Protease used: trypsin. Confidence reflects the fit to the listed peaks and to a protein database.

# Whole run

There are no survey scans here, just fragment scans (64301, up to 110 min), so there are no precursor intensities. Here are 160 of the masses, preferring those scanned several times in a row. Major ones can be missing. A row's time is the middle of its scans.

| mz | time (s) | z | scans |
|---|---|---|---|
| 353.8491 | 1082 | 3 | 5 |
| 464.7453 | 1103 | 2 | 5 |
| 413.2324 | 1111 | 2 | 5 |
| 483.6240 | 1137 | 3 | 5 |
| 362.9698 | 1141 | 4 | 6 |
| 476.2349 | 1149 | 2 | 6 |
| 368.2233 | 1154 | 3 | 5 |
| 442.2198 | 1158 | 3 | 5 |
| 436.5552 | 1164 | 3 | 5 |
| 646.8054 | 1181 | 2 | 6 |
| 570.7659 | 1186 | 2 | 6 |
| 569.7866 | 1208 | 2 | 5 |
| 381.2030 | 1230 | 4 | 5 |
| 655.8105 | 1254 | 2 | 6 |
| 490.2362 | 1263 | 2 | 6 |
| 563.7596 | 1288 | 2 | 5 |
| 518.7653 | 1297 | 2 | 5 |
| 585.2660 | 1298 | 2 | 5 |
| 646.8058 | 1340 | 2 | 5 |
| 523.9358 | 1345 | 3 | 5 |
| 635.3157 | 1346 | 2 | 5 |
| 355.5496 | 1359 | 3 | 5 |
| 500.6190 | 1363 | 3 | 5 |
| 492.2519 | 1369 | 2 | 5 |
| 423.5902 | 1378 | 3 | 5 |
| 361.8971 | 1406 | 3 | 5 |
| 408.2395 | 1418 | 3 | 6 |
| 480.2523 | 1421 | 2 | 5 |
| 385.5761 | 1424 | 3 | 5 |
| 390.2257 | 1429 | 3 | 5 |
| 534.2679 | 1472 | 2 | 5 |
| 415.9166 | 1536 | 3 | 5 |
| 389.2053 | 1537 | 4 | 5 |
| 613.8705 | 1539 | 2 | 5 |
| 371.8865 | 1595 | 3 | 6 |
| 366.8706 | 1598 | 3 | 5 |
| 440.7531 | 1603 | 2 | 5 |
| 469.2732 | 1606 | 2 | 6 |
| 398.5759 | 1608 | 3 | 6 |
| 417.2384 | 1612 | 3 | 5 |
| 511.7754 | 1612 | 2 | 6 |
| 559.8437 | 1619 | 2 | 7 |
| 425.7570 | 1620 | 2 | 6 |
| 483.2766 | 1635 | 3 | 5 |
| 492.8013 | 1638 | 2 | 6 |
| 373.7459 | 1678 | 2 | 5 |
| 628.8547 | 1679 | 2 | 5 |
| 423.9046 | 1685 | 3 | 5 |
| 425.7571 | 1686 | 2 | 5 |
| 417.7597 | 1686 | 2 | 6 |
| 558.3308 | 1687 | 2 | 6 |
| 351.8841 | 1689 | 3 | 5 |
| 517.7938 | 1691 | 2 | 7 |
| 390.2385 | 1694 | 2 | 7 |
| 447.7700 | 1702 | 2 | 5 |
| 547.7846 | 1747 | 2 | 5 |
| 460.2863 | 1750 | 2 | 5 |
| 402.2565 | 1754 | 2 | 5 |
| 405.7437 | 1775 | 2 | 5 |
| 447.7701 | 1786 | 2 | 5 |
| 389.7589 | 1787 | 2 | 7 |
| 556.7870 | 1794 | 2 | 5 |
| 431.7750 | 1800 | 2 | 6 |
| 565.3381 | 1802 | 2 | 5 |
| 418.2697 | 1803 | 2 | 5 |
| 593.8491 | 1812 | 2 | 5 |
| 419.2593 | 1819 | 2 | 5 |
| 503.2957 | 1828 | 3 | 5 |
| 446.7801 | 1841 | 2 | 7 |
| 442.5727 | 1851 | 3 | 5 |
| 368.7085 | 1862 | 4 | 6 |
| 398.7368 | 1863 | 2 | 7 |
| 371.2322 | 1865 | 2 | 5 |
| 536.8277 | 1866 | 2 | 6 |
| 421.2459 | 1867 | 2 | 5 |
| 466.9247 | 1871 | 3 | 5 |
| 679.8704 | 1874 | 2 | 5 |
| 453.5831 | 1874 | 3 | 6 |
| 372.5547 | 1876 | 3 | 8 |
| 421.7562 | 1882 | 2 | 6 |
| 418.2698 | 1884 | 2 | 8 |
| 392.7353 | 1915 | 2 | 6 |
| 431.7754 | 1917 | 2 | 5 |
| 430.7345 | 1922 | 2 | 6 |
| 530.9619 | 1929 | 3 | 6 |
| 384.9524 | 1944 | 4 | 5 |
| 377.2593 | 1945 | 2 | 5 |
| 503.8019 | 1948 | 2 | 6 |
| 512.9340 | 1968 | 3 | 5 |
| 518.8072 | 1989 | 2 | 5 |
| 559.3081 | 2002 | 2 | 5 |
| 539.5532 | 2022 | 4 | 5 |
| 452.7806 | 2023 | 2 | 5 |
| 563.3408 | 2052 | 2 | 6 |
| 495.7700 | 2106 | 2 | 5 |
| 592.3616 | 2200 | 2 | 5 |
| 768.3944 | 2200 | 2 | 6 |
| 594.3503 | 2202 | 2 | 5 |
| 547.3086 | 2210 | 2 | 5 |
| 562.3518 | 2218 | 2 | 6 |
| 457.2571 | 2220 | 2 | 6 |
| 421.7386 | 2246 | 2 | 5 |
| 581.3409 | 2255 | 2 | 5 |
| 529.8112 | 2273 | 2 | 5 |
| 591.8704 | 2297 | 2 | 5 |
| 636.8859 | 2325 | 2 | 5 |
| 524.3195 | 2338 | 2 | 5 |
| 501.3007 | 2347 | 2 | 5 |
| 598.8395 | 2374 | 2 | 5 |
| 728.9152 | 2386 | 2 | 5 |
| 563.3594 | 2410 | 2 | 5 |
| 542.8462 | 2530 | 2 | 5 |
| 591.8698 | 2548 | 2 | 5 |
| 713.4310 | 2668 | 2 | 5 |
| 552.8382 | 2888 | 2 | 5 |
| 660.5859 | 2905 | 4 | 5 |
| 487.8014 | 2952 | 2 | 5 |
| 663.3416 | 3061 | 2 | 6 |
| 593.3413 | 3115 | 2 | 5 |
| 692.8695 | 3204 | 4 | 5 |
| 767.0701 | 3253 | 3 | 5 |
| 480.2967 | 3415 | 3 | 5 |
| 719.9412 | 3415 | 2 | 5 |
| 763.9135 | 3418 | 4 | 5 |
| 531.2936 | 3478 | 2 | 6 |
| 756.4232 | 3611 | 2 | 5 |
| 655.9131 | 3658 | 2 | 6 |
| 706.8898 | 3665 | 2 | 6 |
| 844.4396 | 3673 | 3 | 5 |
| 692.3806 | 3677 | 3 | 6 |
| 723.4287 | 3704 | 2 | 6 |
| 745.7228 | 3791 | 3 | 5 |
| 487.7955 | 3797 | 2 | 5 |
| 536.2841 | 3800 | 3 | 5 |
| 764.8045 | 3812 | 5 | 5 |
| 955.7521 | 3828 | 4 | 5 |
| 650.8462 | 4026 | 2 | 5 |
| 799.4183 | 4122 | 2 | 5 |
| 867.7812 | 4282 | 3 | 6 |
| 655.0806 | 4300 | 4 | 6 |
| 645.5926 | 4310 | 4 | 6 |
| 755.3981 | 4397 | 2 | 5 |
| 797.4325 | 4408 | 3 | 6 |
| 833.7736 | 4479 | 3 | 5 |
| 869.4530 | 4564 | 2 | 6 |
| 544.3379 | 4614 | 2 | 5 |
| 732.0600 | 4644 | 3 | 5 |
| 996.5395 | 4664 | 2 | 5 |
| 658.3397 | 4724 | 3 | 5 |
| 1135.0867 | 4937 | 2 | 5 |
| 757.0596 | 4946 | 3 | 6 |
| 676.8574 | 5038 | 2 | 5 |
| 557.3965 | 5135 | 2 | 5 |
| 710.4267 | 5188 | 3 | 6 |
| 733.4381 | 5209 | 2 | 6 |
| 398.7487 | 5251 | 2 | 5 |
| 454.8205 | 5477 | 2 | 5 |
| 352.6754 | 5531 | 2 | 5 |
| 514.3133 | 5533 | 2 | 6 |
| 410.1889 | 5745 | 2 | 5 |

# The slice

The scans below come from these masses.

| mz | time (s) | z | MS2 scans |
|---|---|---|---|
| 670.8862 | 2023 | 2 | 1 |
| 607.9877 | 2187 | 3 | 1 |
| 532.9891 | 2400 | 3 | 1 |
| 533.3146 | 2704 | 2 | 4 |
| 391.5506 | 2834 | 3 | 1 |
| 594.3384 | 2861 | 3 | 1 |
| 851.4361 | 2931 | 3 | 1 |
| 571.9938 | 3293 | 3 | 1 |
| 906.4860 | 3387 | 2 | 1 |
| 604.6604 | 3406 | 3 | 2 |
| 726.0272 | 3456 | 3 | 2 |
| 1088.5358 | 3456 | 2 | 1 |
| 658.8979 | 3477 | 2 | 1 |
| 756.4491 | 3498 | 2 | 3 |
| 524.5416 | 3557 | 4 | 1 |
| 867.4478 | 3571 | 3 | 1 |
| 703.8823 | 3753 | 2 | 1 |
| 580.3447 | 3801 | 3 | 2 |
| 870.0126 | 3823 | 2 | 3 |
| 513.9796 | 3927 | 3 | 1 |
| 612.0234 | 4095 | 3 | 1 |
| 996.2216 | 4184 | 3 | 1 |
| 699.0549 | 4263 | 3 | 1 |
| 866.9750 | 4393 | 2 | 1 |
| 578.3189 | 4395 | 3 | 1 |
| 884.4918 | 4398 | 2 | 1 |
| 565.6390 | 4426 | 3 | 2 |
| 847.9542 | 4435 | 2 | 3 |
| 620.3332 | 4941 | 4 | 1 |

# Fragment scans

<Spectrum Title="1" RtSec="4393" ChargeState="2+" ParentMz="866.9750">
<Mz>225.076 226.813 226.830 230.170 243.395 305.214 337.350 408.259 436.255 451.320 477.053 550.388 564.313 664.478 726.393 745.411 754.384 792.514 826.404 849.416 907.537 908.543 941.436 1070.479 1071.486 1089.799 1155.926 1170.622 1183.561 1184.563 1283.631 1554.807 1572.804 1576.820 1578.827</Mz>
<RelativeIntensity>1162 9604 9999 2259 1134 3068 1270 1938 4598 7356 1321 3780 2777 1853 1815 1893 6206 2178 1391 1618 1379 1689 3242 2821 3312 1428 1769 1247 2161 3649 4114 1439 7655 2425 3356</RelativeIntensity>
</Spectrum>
Peak annotations:
451.320 y(1) +K(+304.21)
550.388 y(2) +V
792.514 y(4) +EL
907.537 y(5) +D
436.255 b(1) +(+304.21)-M
564.313 b(2) +Q
826.404 b(4) +FD
941.436 b(5) +D
1070.479 b(6) +E
1183.561 b(7) +L
408.259 a(1)
305.214 intact tag
1071.486 b(6) isotope
Match: (+304.21)-MQFDDELVK(+304.21) (99%)

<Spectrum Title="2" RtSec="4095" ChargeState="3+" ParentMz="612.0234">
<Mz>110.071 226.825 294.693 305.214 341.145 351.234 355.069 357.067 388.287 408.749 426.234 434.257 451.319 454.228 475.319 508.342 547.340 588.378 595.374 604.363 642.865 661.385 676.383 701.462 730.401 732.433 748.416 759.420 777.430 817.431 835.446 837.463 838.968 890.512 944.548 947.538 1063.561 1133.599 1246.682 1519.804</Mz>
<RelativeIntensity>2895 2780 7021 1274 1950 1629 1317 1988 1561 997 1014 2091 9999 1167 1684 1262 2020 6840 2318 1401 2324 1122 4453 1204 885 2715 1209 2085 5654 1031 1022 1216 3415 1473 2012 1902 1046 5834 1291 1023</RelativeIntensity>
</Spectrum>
Peak annotations:
451.319 y(1) +K(+304.21)
588.378 y(2) +H
294.693 y(2)^2+
701.462 y(3) +L
351.234 y(3)^2+
408.749 y(4)^2+ +D
944.548 y(6) +GA
434.257 b(1) +(+304.21)-E
547.340 b(2) +L
676.383 b(3) +E
777.430 b(4) +T
890.512 b(5) +L
947.538 b(6) +G
1133.599 b(8) +AD
1246.682 b(9) +L
759.420 b(4)-H2O
110.071 immonium H
305.214 intact tag
Match: (+304.21)-ELETLGADLHK(+304.21) (99%)
Probably mixed in: (+304.21)-GIEGSSLDVPENIVHSGK(+304.21)/4 at m/z 612.34, with b(2) 475.319, y(2) 508.342, y(3) 595.374, b(3) 604.363, b(4) 661.385, y(4) 732.433, b(5) 748.416, b(6) 835.446, b(8) 1063.561

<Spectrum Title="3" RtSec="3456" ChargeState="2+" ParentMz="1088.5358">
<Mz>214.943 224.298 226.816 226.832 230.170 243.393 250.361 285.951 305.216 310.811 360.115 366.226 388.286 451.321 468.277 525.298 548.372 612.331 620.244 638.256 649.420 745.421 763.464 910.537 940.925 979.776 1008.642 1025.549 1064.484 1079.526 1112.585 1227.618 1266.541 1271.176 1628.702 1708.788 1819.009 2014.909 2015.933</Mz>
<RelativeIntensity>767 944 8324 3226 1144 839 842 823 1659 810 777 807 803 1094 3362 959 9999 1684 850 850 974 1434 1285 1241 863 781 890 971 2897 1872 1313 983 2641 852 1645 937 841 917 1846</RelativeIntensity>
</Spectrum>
Peak annotations:
451.321 y(1) +K(+304.21)
548.372 y(2) +P
649.420 y(3) +T
763.464 y(5) +GG
910.537 y(6) +F
1025.549 y(7) +D
1112.585 y(8) +S
1227.618 y(9) +D
1708.788 y(14)
468.277 b(1) +(+304.21)-Y
525.298 b(2) +G
612.331 b(3) +S
1064.484 b(7)
1266.541 b(9) +SD
1628.702 b(13)
1079.526 precursor-H2O^2+
305.216 intact tag
Match: (+304.21)-YGSSSYDSDFGGTPK(+304.21) (99%)

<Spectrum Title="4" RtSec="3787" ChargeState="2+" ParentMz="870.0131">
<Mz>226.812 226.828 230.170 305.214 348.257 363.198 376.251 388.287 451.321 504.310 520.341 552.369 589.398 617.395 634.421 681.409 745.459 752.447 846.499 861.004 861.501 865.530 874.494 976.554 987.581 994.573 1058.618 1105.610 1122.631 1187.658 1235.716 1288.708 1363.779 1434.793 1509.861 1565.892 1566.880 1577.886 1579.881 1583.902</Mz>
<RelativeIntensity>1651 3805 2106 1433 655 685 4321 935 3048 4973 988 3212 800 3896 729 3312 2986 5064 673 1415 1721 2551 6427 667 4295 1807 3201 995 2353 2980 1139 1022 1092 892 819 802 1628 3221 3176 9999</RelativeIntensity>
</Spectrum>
Peak annotations:
451.321 y(1) +K(+304.21)
552.369 y(2) +T
681.409 y(3) +Q(+0.98)
752.447 y(4) +A
865.530 y(5) +I
994.573 y(6) +E
1122.631 y(7) +Q
1235.716 y(8) +L
1363.779 y(9) +Q
376.251 b(1) +(+304.21)-A
504.310 b(2) +Q
617.395 b(3) +L
745.459 b(4) +Q
874.494 b(5) +E
987.581 b(6) +I
1058.618 b(7) +A
1187.658 b(8) +Q(+0.98)
1288.708 b(9) +T
976.554 y(6)-H2O
1105.610 y(7)-NH3
348.257 a(1)
589.398 a(3)
846.499 a(5)
861.004 precursor-H2O^2+
861.501 precursor-NH3^2+
305.214 intact tag
Match: (+304.21)-AQLQEIAQ(+0.98)TK(+304.21) (99%)

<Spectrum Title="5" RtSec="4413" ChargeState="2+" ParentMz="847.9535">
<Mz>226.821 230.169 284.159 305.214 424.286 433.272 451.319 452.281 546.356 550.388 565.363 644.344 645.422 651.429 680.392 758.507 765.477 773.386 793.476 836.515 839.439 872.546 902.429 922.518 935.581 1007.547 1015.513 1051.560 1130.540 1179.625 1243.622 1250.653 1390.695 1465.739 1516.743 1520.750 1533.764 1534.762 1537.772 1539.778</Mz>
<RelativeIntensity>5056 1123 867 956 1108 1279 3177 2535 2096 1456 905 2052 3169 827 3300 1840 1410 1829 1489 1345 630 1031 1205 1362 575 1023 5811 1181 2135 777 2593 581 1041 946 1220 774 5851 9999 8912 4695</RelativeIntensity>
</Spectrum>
Peak annotations:
644.344 y(6)
773.386 y(7) +E
902.429 y(8) +E
1015.513 y(9) +I
1130.540 y(10) +D
1243.622 y(11) +L
452.281 b(1) +(+304.21)-F
565.363 b(2) +L
680.392 b(3) +D
793.476 b(4) +I
922.518 b(5) +E
1051.560 b(6) +E
1179.625 b(7) +Q
1250.653 b(8) +A
424.286 a(1)
765.477 a(4)
839.439 precursor-NH3^2+
305.214 intact tag
Match: (+304.21)-FLDIEEQAAQAR (99%)

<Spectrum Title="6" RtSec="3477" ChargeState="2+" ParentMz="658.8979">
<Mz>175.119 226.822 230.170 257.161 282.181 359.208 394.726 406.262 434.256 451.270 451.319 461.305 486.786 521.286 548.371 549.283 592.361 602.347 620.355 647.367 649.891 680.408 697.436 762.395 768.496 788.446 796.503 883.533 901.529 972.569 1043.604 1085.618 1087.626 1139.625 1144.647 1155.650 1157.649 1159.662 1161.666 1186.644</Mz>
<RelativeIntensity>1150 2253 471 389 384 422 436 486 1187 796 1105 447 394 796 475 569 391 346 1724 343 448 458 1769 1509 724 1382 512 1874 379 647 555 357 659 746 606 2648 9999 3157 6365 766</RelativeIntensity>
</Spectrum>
Peak annotations:
175.119 y(1) +R
697.436 y(7)
796.503 y(8) +V
883.533 y(9) +S
434.256 b(1) +(+304.21)-E
521.286 b(2) +S
620.355 b(3) +V
788.446 b(5) +PA
901.529 b(6) +I
972.569 b(7) +A
1043.604 b(8) +A
257.161 y(2)-NH3
680.408 y(7)-NH3
602.347 b(3)-H2O
406.262 a(1)
592.361 a(3)
649.891 precursor-H2O^2+
282.181 PAI internal
Match: (+304.21)-ESVPAIAAVR (99%)

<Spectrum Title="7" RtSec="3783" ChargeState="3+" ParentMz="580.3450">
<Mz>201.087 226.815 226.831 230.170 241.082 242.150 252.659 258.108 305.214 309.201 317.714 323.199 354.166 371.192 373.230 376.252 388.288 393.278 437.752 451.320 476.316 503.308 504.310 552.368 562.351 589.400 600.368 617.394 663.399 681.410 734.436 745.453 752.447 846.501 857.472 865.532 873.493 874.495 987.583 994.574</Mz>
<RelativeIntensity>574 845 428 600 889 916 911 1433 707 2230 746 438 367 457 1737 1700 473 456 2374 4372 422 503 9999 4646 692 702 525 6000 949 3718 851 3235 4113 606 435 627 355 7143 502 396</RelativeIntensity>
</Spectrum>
The same neutral mass as scan 4, at another charge and at about the same time. Recurring here: that scan's b(5), b(6), y(1), y(2), y(3), y(4), y(5) and y(6).
Peak annotations:
451.320 y(1) +K(+304.21)
552.368 y(2) +T
681.410 y(3) +Q(+0.98)
752.447 y(4) +A
865.532 y(5) +I
994.574 y(6) +E
376.252 b(1) +(+304.21)-A
504.310 b(2) +Q
617.394 b(3) +L
745.453 b(4) +Q
874.495 b(5) +E
987.583 b(6) +I
663.399 y(3)-H2O
734.436 y(4)-H2O
600.368 b(3)-NH3
857.472 b(5)-NH3
476.316 a(2)
589.400 a(3)
846.501 a(5)
201.087 AQ(+0.98) internal
242.150 QL internal
258.108 QE internal
371.192 LQE internal
305.214 intact tag
Match: (+304.21)-AQLQEIAQ(+0.98)TK(+304.21) (99%)

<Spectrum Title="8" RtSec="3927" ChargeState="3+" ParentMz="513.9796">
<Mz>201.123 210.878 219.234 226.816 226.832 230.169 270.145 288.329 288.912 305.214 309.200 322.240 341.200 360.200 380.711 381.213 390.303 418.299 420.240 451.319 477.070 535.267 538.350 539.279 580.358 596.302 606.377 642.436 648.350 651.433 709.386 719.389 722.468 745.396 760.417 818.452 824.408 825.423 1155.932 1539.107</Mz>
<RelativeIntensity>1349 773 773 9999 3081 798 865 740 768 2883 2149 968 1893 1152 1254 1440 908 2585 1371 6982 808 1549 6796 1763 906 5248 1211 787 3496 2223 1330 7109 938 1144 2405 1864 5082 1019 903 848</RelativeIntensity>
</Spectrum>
Peak annotations:
451.319 y(1) +K(+304.21)
538.350 y(2) +S
651.433 y(3) +I
722.468 y(4) +A
420.240 b(1) +(+304.21)-N(+0.98)
535.267 b(2) +D
648.350 b(3) +I
719.389 b(4) +A
818.452 b(5) +V
305.214 intact tag
Match: (+304.21)-N(+0.98)DIAVAISK(+304.21) (99%)

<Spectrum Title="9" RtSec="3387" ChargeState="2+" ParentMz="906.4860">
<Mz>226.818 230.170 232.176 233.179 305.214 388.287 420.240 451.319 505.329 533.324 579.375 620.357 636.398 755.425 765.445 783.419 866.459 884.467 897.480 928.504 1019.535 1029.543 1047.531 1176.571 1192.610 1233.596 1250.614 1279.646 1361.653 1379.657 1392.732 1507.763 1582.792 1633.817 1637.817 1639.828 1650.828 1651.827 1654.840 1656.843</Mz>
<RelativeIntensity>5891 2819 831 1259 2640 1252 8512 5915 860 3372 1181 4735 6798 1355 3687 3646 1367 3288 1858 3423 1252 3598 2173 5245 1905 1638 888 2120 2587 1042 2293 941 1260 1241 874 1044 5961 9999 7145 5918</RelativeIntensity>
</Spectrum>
Peak annotations:
451.319 y(1) +K(+304.21)
579.375 y(2) +Q
636.398 y(3) +G
765.445 y(4) +E
928.504 y(5) +Y
1029.543 y(6) +T
1192.610 y(7) +Y
1279.646 y(8) +S
1392.732 y(9) +L
420.240 b(1) +(+304.21)-D
533.324 b(2) +L
620.357 b(3) +S
783.419 b(4) +Y
884.467 b(5) +T
1047.531 b(6) +Y
1176.571 b(7) +E
1233.596 b(8) +G
1361.653 b(9) +Q
866.459 b(5)-H2O
505.329 a(2)
755.425 a(4)
1019.535 a(6)
897.480 precursor-H2O^2+
305.214 intact tag
Match: (+304.21)-DLSYTYEGQK(+304.21) (99%)

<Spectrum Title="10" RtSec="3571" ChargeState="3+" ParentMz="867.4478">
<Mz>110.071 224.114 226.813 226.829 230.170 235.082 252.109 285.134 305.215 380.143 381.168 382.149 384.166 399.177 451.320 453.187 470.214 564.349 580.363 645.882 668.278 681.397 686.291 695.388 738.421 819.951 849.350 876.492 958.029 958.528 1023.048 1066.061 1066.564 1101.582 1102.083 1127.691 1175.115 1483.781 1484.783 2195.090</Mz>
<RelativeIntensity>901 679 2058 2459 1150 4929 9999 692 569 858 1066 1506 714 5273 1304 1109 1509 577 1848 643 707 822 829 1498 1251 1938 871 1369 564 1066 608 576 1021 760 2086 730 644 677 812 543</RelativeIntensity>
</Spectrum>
Peak annotations:
451.320 y(1) +K(+304.21)
580.363 y(2) +E
695.388 y(3) +D
1127.691 y(4) +K(+304.21)
564.349 y(4)^2+
645.882 y(5)^2+ +Y
681.397 y(6)^2+ +A
738.421 y(7)^2+ +N
819.951 y(8)^2+ +Y
876.492 y(9)^2+ +I
958.029 y(10)^2+ +Y
1066.061 y(12)^2+ +SE
1101.582 y(13)^2+ +A
1175.115 y(14)^2+ +F
252.109 b(2) +NH
399.177 b(3) +F
470.214 b(4) +A
686.291 b(6) +SE
849.350 b(7) +Y
235.082 b(2)-NH3
381.168 b(3)-H2O
382.149 b(3)-NH3
453.187 b(4)-NH3
668.278 b(6)-H2O
224.114 a(2)
285.134 HF internal
380.143 SEY internal
110.071 immonium H
305.215 intact tag
958.528 y(10)^2+ isotope
1066.564 y(12)^2+ isotope
Match: NHFASEYIYNAYK(+304.21)DEK(+304.21) (99%)

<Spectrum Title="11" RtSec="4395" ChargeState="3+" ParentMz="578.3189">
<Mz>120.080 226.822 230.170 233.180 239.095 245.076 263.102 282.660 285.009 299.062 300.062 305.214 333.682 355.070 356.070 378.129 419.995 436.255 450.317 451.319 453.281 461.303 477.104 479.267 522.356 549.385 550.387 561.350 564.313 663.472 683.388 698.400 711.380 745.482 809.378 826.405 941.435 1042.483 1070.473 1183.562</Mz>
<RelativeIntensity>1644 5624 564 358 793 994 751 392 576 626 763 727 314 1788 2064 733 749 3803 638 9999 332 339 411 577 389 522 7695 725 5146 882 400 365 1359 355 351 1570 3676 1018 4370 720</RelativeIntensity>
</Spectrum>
The same neutral mass as scan 1, at another charge and at about the same time. Shared peaks include that scan's b(1), b(2), b(4), b(5), b(6), b(7), y(1) and y(2).
Peak annotations:
451.319 y(1) +K(+304.21)
550.387 y(2) +V
663.472 y(3) +L
436.255 b(1) +(+304.21)-M
564.313 b(2) +Q
711.380 b(3) +F
826.405 b(4) +D
941.435 b(5) +D
1070.473 b(6) +E
1183.562 b(7) +L
809.378 b(4)-NH3
683.388 a(3)
1042.483 a(6)
245.076 DE internal
263.102 FD internal
378.129 FDD internal
120.080 immonium F
305.214 intact tag
Match: (+304.21)-MQFDDELVK(+304.21) (99%)

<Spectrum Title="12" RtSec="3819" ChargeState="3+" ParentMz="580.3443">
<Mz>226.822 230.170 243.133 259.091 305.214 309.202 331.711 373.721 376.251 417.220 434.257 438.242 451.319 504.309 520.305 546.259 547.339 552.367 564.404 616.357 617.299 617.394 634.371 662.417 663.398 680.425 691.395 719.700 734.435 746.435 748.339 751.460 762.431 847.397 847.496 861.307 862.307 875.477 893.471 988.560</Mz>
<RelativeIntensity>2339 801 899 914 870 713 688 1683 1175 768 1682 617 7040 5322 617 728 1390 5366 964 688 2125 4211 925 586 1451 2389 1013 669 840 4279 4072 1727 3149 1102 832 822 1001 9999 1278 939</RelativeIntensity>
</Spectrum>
The same neutral mass as scan 4, at another charge. A modification may sit on another residue here, which would move the fragments between the two sites. Shared peaks include that scan's b(1), b(2), b(3), y(1) and y(2).
Peak annotations:
451.319 y(1) +K(+304.21)
552.367 y(2) +T
680.425 y(3) +Q
751.460 y(4) +A
376.251 b(1) +(+304.21)-A
504.309 b(2) +Q
617.394 b(3) +L
746.435 b(4) +Q(+0.98)
875.477 b(5) +E
988.560 b(6) +I
662.417 y(3)-H2O
663.398 y(3)-NH3
331.711 y(3)-H2O^2+
734.435 y(4)-NH3
243.133 LQ(+0.98) internal
259.091 Q(+0.98)E internal
305.214 intact tag
Match: (+304.21)-AQLQ(+0.98)EIAQTK(+304.21) (99%)

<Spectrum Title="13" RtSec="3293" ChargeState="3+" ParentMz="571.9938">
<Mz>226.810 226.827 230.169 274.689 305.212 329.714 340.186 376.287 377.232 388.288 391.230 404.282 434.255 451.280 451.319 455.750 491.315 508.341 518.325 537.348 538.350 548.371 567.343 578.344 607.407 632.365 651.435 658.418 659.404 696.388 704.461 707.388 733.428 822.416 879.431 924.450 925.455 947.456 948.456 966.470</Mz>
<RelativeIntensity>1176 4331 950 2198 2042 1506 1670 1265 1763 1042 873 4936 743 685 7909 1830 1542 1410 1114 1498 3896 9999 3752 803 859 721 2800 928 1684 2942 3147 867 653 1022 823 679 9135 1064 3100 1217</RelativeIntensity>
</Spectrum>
Peak annotations:
451.319 y(1) +K(+304.21)
548.371 y(2) +P
274.689 y(2)^2+
404.282 b(1) +(+304.21)-V
567.343 b(2) +Y
696.388 b(3) +E
925.455 b(5) +ND
658.418 y(3)-H2O
659.404 y(3)-NH3
376.287 a(1)
305.212 intact tag
Match: (+304.21)-VYENDIQPK(+304.21) (90%)

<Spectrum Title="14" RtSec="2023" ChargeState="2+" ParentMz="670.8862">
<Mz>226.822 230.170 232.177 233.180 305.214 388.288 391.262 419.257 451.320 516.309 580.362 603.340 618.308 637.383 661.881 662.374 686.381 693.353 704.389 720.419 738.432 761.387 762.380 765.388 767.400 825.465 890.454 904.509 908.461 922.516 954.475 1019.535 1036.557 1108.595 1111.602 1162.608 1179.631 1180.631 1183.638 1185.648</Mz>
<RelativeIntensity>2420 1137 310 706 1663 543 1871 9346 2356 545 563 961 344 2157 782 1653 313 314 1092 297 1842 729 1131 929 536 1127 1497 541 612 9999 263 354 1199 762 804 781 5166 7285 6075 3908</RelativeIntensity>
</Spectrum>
Peak annotations:
451.320 y(1) +K(+304.21)
580.362 y(2) +E
637.383 y(3) +G
738.432 y(4) +T
825.465 y(5) +S
922.516 y(6) +P
419.257 b(1) +(+304.21)-N
516.309 b(2) +P
603.340 b(3) +S
704.389 b(4) +T
890.454 b(6) +GE
720.419 y(4)-H2O
904.509 y(6)-H2O
686.381 b(4)-H2O
391.262 a(1)
661.881 precursor-H2O^2+
662.374 precursor-NH3^2+
305.214 intact tag
Match: (+304.21)-NPSTGEK(+304.21) (99%)

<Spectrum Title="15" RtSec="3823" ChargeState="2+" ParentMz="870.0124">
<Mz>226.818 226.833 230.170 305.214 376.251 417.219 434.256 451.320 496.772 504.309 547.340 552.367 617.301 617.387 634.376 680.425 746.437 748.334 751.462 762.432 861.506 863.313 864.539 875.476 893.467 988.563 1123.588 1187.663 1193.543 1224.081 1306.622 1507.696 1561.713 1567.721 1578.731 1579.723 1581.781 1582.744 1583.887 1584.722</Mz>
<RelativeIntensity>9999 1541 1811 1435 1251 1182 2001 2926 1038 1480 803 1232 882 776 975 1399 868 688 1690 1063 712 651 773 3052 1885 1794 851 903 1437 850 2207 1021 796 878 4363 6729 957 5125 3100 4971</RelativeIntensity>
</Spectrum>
The same neutral mass as scan 12, at another charge and at about the same time. Recurring here: that scan's b(3), b(4), b(5), b(6), y(1), y(2), y(3) and y(4).
Peak annotations:
451.320 y(1) +K(+304.21)
552.367 y(2) +T
680.425 y(3) +Q
751.462 y(4) +A
864.539 y(5) +I
376.251 b(1) +(+304.21)-A
504.309 b(2) +Q
617.387 b(3) +L
746.437 b(4) +Q(+0.98)
875.476 b(5) +E
988.563 b(6) +I
1187.663 b(8) +AQ
861.506 precursor-NH3^2+
305.214 intact tag
Match: (+304.21)-AQLQ(+0.98)EIAQTK(+304.21) (99%)

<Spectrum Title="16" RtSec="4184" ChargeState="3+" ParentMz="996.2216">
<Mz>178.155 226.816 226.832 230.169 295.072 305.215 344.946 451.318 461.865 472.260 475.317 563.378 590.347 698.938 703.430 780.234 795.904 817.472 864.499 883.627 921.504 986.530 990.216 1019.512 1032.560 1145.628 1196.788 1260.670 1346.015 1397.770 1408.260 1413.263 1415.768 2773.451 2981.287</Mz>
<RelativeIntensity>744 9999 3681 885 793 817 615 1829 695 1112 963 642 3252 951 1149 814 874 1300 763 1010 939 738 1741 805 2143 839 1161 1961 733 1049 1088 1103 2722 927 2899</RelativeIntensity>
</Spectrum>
Peak annotations:
451.318 y(1) +K(+304.21)
883.627 y(2) +K(+304.21)
563.378 y(4)^2+ +EI
1196.788 y(5) +A
698.938 y(7)^2+ +AE
921.504 y(11)^2+
475.317 b(2) +(+304.21)-GL
590.347 b(3) +D
703.430 b(4) +I
817.472 b(5) +N
1032.560 b(8) +SGA
1145.628 b(9) +L
1260.670 b(10) +D
990.216 precursor-H2O^3+
305.215 intact tag
Match: (+304.21)-GLDINSGALDSNEAEAEIK(+304.21)K(+304.21) (99%)

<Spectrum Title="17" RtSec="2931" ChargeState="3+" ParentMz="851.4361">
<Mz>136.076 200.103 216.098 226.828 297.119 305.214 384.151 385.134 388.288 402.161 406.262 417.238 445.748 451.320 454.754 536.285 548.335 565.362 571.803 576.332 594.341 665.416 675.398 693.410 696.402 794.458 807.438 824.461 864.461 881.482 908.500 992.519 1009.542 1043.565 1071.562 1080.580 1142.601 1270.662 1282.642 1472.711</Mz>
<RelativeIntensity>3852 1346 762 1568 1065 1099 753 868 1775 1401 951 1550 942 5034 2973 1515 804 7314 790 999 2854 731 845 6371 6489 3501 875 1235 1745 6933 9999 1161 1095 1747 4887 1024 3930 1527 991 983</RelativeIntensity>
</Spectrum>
Peak annotations:
451.320 y(1) +K(+304.21)
565.362 y(2) +N
696.402 y(3) +M
824.461 y(4) +Q
881.482 y(5) +G
1009.542 y(6) +Q
1080.580 y(7) +A
1282.642 y(9) +SD
406.262 b(1) +(+304.21)-T
594.341 b(3) +ST
693.410 b(4) +V
794.458 b(5) +T
908.500 b(7) +GG
1071.562 b(8) +Y
1142.601 b(9) +A
1270.662 b(10) +Q
1472.711 b(12) +SD
548.335 y(2)-NH3
807.438 y(4)-NH3
864.461 y(5)-NH3
992.519 y(6)-NH3
576.332 b(3)-H2O
675.398 b(4)-H2O
665.416 a(4)
1043.565 a(8)
200.103 AQ internal
216.098 QS internal
402.161 AQSD internal
136.076 immonium Y
305.214 intact tag
Match: (+304.21)-TSTVTGGYAQSDAQGQMNK(+304.21) (99%)

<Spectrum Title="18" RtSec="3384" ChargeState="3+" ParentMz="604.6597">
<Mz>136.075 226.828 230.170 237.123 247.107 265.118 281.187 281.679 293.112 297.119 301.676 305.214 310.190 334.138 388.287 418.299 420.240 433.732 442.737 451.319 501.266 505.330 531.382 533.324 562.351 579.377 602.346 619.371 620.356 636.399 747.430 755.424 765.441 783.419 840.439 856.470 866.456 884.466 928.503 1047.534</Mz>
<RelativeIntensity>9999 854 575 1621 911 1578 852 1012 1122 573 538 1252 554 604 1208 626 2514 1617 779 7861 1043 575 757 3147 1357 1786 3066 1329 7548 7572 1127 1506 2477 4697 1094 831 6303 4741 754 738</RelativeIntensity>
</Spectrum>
The same neutral mass as scan 9, at another charge and at about the same time. Recurring here: that scan's b(4), b(5), b(6), y(1), y(2), y(3), y(4) and y(5).
Peak annotations:
451.319 y(1) +K(+304.21)
579.377 y(2) +Q
636.399 y(3) +G
765.441 y(4) +E
928.503 y(5) +Y
420.240 b(1) +(+304.21)-D
533.324 b(2) +L
620.356 b(3) +S
783.419 b(4) +Y
884.466 b(5) +T
1047.534 b(6) +Y
562.351 y(2)-NH3
281.679 y(2)-NH3^2+
619.371 y(3)-NH3
310.190 y(3)-NH3^2+
747.430 y(4)-H2O
602.346 b(3)-H2O
866.456 b(5)-H2O
505.330 a(2)
755.424 a(4)
856.470 a(5)
237.123 YT-CO internal
247.107 YT-H2O internal
265.118 YT internal
293.112 YE internal
136.075 immonium Y
305.214 intact tag
Match: (+304.21)-DLSYTYEGQK(+304.21) (99%)

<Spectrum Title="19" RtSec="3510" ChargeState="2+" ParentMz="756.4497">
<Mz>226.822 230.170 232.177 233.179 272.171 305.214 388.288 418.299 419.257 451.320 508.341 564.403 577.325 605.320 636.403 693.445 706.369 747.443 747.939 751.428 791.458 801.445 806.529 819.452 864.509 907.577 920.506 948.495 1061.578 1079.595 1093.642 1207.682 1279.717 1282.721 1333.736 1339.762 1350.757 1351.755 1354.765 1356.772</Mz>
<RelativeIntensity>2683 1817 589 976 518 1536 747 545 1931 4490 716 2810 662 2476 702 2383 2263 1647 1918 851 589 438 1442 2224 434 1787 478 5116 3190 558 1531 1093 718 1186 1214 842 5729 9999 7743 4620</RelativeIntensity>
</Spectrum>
Peak annotations:
451.320 y(1) +K(+304.21)
564.403 y(2) +L
693.445 y(3) +E
806.529 y(4) +L
907.577 y(5) +T
1093.642 y(7) +GE
419.257 b(1) +(+304.21)-N
605.320 b(3) +GE
706.369 b(4) +T
819.452 b(5) +L
948.495 b(6) +E
1061.578 b(7) +L
801.445 b(5)-H2O
577.325 a(3)
791.458 a(5)
920.506 a(6)
747.443 precursor-H2O^2+
747.939 precursor-NH3^2+
305.214 intact tag
Match: (+304.21)-NGETLELK(+304.21) (99%)

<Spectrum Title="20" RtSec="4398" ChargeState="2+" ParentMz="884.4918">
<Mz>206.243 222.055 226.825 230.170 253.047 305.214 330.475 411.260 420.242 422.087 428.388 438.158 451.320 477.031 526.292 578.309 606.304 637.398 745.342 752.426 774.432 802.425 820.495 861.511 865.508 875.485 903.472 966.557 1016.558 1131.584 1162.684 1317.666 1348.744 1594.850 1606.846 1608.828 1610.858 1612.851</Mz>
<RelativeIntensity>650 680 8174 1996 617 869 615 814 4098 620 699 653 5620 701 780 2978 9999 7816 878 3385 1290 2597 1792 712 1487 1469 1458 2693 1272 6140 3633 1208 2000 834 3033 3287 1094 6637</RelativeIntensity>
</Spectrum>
Peak annotations:
451.320 y(1) +K(+304.21)
637.398 y(2) +W
752.426 y(3) +D
865.508 y(4) +L
966.557 y(5) +T
1162.684 y(7) +PV
1348.744 y(9) +GE
420.242 b(1) +(+304.21)-D
606.304 b(3) +GE
802.425 b(5) +PV
903.472 b(6) +T
1016.558 b(7) +L
1131.584 b(8) +D
1317.666 b(9) +W
578.309 a(3)
774.432 a(5)
875.485 precursor-H2O^2+
411.260 PVTL internal
305.214 intact tag
Match: (+304.21)-DGEPVTLDWK(+304.21) (99%)

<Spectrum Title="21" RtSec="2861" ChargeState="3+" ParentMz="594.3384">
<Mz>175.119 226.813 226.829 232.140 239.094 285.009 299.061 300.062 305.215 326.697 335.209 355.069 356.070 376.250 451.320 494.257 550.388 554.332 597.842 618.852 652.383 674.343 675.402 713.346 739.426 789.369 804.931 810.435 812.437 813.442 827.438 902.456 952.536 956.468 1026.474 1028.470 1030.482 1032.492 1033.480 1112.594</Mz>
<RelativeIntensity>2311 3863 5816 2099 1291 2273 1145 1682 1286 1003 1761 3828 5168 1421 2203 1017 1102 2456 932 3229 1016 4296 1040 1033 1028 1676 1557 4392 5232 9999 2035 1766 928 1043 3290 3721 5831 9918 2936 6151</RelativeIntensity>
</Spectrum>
Peak annotations:
175.119 y(1) +R
674.343 y(5)
789.369 y(6) +D
902.456 y(7) +I
1112.594 y(9) +PI
376.250 b(1) +(+304.21)-A
335.209 b(3)^2+ +HR
554.332 b(7)^2+
618.852 b(8)^2+ +E
675.402 b(9)^2+ +L
739.426 b(10)^2+ +Q
652.383 b(3)-NH3
326.697 b(3)-NH3^2+
305.215 intact tag
Match: (+304.21)-AHRPIIDELQER (99%)

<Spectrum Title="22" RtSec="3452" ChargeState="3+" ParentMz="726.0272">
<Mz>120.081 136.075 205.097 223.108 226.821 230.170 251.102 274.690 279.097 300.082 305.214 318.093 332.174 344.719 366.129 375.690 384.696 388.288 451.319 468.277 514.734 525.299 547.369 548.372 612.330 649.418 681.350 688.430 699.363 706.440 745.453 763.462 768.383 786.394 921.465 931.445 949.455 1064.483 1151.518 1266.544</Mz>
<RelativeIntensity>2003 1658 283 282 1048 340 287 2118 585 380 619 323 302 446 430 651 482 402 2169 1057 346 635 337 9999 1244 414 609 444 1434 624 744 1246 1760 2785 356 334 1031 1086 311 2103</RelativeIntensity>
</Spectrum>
Same neutral mass as scan 3, at another charge and at about the same time. The peaks in common include that scan's b(2), b(3), b(7), b(9), y(1), y(2), y(3) and y(5).
Peak annotations:
451.319 y(1) +K(+304.21)
548.372 y(2) +P
274.690 y(2)^2+
649.418 y(3) +T
706.440 y(4) +G
763.462 y(5) +G
468.277 b(1) +(+304.21)-Y
525.299 b(2) +G
612.330 b(3) +S
699.363 b(4) +S
786.394 b(5) +S
949.455 b(6) +Y
1064.483 b(7) +D
1151.518 b(8) +S
1266.544 b(9) +D
688.430 y(4)-H2O
344.719 y(4)-H2O^2+
745.453 y(5)-H2O
681.350 b(4)-H2O
768.383 b(5)-H2O
931.445 b(6)-H2O
921.465 a(6)
205.097 FG internal
223.108 SY-CO internal
251.102 SY internal
279.097 YD internal
300.082 DSD-H2O internal
318.093 DSD internal
366.129 SYD internal
120.081 immonium F
136.075 immonium Y
305.214 intact tag
Match: (+304.21)-YGSSSYDSDFGGTPK(+304.21) (99%)

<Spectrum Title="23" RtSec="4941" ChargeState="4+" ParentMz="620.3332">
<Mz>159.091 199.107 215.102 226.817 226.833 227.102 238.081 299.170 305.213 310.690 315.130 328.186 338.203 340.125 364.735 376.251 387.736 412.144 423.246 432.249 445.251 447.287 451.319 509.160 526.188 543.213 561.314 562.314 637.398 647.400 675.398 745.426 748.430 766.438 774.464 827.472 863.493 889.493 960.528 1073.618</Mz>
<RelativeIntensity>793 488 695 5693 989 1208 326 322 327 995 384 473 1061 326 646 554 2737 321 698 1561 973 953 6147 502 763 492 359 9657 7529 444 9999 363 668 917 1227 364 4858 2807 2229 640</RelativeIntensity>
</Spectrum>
Peak annotations:
451.319 y(1) +K(+304.21)
637.398 y(2) +W
766.438 y(3) +E
863.493 y(4) +P
432.249 y(4)^2+
376.251 b(1) +(+304.21)-A
447.287 b(2) +A
562.314 b(3) +D
675.398 b(4) +L
774.464 b(5) +V
889.493 b(6) +D
960.528 b(7) +A
1073.618 b(8) +L
310.690 y(2)-NH3^2+
748.430 y(3)-H2O
423.246 y(4)-H2O^2+
647.400 a(4)
199.107 PE-CO internal
215.102 VD internal
227.102 PE internal
299.170 LGQ internal
315.130 GQE internal
328.186 DLV internal
159.091 immonium W
305.213 intact tag
Match: (+304.21)-AADLVDALGQENNPEWK(+304.21) (99%)

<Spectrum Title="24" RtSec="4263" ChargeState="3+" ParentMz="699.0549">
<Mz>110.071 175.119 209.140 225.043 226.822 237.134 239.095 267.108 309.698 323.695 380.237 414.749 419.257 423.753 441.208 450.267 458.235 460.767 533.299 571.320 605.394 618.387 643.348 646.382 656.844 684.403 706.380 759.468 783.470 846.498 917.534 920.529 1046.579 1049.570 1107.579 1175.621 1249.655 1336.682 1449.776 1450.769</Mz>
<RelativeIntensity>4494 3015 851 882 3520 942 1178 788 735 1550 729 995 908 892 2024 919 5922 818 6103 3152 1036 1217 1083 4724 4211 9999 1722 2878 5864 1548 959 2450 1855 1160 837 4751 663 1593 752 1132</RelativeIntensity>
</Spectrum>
Peak annotations:
175.119 y(1) +R
458.235 y(4) +PAD
571.320 y(5) +I
684.403 y(6) +I
783.470 y(7) +V
920.529 y(8) +H
460.767 y(8)^2+
1049.570 y(9) +E
1249.655 y(11) +AE
1336.682 y(12) +S
1449.776 y(13) +L
419.257 b(1) +(+304.21)-N
533.299 b(2) +N
646.382 b(3) +I
759.468 b(4) +L
846.498 b(5) +S
917.534 b(6) +A
1046.579 b(7) +E
1175.621 b(8) +E
656.844 b(9)^2+ +H
706.380 b(10)^2+ +V
441.208 y(4)-NH3
618.387 a(3)
209.140 HV-CO internal
237.134 HV internal
267.108 EH internal
110.071 immonium H
1450.769 y(13) isotope
Match: (+304.21)-NNILSAEEHVIIPADR (99%)

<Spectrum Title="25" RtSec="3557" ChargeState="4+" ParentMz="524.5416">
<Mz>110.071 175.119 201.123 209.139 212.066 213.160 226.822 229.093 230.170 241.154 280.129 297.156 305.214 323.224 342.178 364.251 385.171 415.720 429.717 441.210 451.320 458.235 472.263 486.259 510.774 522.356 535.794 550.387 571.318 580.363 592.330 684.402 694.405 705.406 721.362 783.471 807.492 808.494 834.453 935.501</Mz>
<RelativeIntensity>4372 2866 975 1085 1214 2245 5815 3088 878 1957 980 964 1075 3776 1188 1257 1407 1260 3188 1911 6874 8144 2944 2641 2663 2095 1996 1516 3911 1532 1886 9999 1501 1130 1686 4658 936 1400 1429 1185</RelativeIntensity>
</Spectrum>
Same neutral mass as scan 24, in a different charge state, but 12 min earlier. The peaks in common include that scan's y(1), y(4), y(5), y(6) and y(7).
Peak annotations:
175.119 y(1) +R
458.235 y(4) +PAD
571.318 y(5) +I
684.402 y(6) +I
783.471 y(7) +V
441.210 y(4)-NH3
110.071 immonium H
305.214 intact tag
Match: (+304.21)-NNILSAEEHVIIPADR (90%)

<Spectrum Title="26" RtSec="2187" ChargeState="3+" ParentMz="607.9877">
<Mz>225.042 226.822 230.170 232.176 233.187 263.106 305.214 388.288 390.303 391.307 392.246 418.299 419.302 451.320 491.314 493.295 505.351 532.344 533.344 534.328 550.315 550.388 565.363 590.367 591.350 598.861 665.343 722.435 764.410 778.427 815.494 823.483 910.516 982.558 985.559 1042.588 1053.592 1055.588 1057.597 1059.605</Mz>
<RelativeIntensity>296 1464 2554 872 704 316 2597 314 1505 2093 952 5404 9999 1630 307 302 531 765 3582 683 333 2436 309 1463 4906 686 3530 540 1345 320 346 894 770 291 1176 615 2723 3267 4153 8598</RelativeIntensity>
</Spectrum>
Peak annotations:
451.320 y(1) +K(+304.21)
565.363 y(2) +N
392.246 b(1) +(+304.21)-S
550.315 b(3) +AS
778.427 b(5) +VE
305.214 intact tag
Match: (+304.21)-SASVESSSM(+15.99)ANK(+304.21) (90%)

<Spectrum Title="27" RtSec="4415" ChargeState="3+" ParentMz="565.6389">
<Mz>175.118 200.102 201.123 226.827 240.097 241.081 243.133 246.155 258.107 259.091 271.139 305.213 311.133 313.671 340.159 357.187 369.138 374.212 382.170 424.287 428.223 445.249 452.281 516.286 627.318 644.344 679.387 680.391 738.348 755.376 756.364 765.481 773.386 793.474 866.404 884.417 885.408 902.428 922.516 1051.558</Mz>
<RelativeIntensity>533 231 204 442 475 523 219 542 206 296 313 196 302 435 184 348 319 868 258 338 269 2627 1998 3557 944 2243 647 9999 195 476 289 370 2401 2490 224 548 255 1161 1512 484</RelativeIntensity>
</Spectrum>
Same neutral mass as scan 5, in a different charge state and at about the same time. Shared peaks include scan 5's b(1), b(3), b(4), b(5), b(6), y(6), y(7) and y(8).
Peak annotations:
175.118 y(1) +R
246.155 y(2) +A
374.212 y(3) +Q
445.249 y(4) +A
516.286 y(5) +A
644.344 y(6) +Q
773.386 y(7) +E
902.428 y(8) +E
452.281 b(1) +(+304.21)-F
680.391 b(3) +LD
793.474 b(4) +I
922.516 b(5) +E
1051.558 b(6) +E
357.187 y(3)-NH3
428.223 y(4)-NH3
627.318 y(6)-NH3
755.376 y(7)-H2O
756.364 y(7)-NH3
884.417 y(8)-H2O
885.408 y(8)-NH3
424.287 a(1)
765.481 a(4)
200.102 QA internal
240.097 EQ-H2O internal
241.081 EE-H2O internal
243.133 IE internal
258.107 EQ internal
259.091 EE internal
271.139 QAA internal
305.213 intact tag
Match: (+304.21)-FLDIEEQAAQAR (99%)

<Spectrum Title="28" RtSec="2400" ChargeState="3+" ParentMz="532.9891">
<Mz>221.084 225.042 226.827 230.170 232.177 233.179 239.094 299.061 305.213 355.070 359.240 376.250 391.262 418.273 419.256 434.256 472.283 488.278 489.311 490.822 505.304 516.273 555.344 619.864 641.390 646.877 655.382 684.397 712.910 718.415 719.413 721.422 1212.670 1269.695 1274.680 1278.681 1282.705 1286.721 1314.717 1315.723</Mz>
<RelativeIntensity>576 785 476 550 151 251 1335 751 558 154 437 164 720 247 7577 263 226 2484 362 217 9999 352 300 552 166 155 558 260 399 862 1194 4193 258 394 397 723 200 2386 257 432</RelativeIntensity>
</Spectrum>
Peak annotations:
359.240 y(3) +AIR
488.278 y(4) +E
376.250 b(1) +(+304.21)-A
490.822 b(4)^2+ +ATK(+304.21)
555.344 b(5)^2+ +E
619.864 b(6)^2+ +E
655.382 b(7)^2+ +A
305.213 intact tag
Match: (+304.21)-AATK(+304.21)EEAIR (90%)

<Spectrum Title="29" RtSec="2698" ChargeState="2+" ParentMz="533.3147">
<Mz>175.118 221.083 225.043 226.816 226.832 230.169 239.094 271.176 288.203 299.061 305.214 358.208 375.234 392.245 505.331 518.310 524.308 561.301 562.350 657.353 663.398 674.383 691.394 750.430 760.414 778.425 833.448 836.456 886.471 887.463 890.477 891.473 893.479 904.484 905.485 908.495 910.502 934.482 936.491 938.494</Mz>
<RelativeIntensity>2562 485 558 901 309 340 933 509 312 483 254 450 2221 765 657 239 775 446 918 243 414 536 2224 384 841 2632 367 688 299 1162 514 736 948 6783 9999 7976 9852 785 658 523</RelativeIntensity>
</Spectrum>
Peak annotations:
175.118 y(1) +R
288.203 y(2) +I
375.234 y(3) +S
561.301 y(5) +GE
674.383 y(6) +L
392.245 b(1) +(+304.21)-S
505.331 b(2) +L
562.350 b(3) +G
691.394 b(4) +E
778.425 b(5) +S
271.176 y(2)-NH3
358.208 y(3)-NH3
657.353 y(6)-NH3
760.414 b(5)-H2O
663.398 a(4)
750.430 a(5)
524.308 precursor-H2O^2+
305.214 intact tag
Match: (+304.21)-SLGESIR (99%)

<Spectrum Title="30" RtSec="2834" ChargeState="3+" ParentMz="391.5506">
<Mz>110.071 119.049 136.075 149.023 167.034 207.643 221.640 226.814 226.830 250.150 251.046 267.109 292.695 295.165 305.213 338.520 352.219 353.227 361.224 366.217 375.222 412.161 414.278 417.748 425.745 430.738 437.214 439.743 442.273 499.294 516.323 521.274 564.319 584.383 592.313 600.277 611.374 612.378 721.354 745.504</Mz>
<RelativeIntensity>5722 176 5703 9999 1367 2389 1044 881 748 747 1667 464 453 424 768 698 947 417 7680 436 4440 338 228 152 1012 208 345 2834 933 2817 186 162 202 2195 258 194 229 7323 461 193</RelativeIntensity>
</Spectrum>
Peak annotations:
295.165 y(2) +YL
442.273 b(1) +(+304.21)-H
221.640 b(1)^2+
499.294 b(2) +G
250.150 b(2)^2+
612.378 b(3) +L
375.222 b(4)^2+ +H
439.743 b(5)^2+ +E
521.274 b(6)^2+ +Y
366.217 b(4)-H2O^2+
430.738 b(5)-H2O^2+
414.278 a(1)
584.383 a(3)
267.109 HE internal
437.214 GLHE internal
110.071 immonium H
136.075 immonium Y
305.213 intact tag
Match: (+304.21)-HGLHEYL (95%)

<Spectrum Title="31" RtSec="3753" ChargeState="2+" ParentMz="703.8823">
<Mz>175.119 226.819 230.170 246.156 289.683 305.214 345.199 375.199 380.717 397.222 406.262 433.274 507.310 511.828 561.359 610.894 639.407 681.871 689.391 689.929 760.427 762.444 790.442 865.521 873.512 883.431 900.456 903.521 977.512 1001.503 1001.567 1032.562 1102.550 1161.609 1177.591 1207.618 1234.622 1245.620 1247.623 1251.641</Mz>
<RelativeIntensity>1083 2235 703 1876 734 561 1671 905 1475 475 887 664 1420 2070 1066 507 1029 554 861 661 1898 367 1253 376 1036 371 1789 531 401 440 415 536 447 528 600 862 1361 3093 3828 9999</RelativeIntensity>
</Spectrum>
Peak annotations:
175.119 y(1) +R
246.156 y(2) +A
375.199 y(3) +E
900.456 y(7)
1001.503 y(8) +T
406.262 b(1) +(+304.21)-T
507.310 b(2) +T
790.442 b(4) +PW
903.521 b(5) +L
1032.562 b(6) +E
1161.609 b(7) +E
883.431 y(7)-NH3
762.444 a(4)
397.222 PWL internal
305.214 intact tag
Match: (+304.21)-TTPWLEEAR (99%)

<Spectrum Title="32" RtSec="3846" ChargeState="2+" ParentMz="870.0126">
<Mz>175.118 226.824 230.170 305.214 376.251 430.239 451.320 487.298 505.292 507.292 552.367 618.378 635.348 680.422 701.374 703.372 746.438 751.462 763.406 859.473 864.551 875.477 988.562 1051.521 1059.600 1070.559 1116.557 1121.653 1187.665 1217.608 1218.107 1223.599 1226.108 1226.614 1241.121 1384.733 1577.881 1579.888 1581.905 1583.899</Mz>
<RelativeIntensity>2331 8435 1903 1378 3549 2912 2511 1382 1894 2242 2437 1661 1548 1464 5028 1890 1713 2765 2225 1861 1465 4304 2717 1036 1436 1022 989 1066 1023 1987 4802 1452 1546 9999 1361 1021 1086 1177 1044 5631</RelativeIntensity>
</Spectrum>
Same precursor as scan 15 and at about the same time. A modification may sit on another residue here, which would move the fragments between the two sites. Shared peaks include scan 15's b(5), b(6), b(8), y(1), y(2), y(3), y(4) and y(5).
Peak annotations:
451.320 y(1) +K(+304.21)
552.367 y(2) +T
680.422 y(3) +Q
751.462 y(4) +A
864.551 y(5) +I
1121.653 y(7) +QE
376.251 b(1) +(+304.21)-A
505.292 b(2) +Q(+0.98)
618.378 b(3) +L
746.438 b(4) +Q
875.477 b(5) +E
988.562 b(6) +I
1059.600 b(7) +A
1187.665 b(8) +Q
305.214 intact tag
Match: (+304.21)-AQ(+0.98)LQEIAQTK(+304.21) (99%)

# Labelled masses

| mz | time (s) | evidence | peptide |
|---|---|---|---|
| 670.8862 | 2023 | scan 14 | (+304.21)-NPSTGEK(+304.21) |
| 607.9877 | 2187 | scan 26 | (+304.21)-SASVESSSM(+15.99)ANK(+304.21) |
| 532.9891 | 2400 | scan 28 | (+304.21)-AATK(+304.21)EEAIR |
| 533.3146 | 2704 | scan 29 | (+304.21)-SLGESIR |
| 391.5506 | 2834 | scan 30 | (+304.21)-HGLHEYL |
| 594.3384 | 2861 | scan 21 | (+304.21)-AHRPIIDELQER |
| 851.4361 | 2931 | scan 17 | (+304.21)-TSTVTGGYAQSDAQGQMNK(+304.21) |
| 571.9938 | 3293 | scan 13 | (+304.21)-VYENDIQPK(+304.21) |
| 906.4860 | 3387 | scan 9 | (+304.21)-DLSYTYEGQK(+304.21) |
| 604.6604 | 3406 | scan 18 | (+304.21)-DLSYTYEGQK(+304.21) |
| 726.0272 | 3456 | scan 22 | (+304.21)-YGSSSYDSDFGGTPK(+304.21) |
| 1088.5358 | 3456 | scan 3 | (+304.21)-YGSSSYDSDFGGTPK(+304.21) |
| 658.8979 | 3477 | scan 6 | (+304.21)-ESVPAIAAVR |
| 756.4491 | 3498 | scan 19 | (+304.21)-NGETLELK(+304.21) |
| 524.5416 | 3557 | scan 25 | (+304.21)-NNILSAEEHVIIPADR |
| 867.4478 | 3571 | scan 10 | NHFASEYIYNAYK(+304.21)DEK(+304.21) |
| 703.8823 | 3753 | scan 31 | (+304.21)-TTPWLEEAR |
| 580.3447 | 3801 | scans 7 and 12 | (+304.21)-AQLQEIAQ(+0.98)TK(+304.21) |
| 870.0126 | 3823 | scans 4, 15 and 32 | (+304.21)-AQLQEIAQ(+0.98)TK(+304.21) |
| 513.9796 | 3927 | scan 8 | (+304.21)-N(+0.98)DIAVAISK(+304.21) |
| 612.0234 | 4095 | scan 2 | (+304.21)-ELETLGADLHK(+304.21) |
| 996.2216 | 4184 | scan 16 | (+304.21)-GLDINSGALDSNEAEAEIK(+304.21)K(+304.21) |
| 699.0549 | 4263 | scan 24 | (+304.21)-NNILSAEEHVIIPADR |
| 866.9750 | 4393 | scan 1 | (+304.21)-MQFDDELVK(+304.21) |
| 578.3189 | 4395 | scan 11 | (+304.21)-MQFDDELVK(+304.21) |
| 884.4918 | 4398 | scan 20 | (+304.21)-DGEPVTLDWK(+304.21) |
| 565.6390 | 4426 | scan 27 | (+304.21)-FLDIEEQAAQAR |
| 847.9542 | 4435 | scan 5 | (+304.21)-FLDIEEQAAQAR |
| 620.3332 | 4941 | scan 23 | (+304.21)-AADLVDALGQENNPEWK(+304.21) |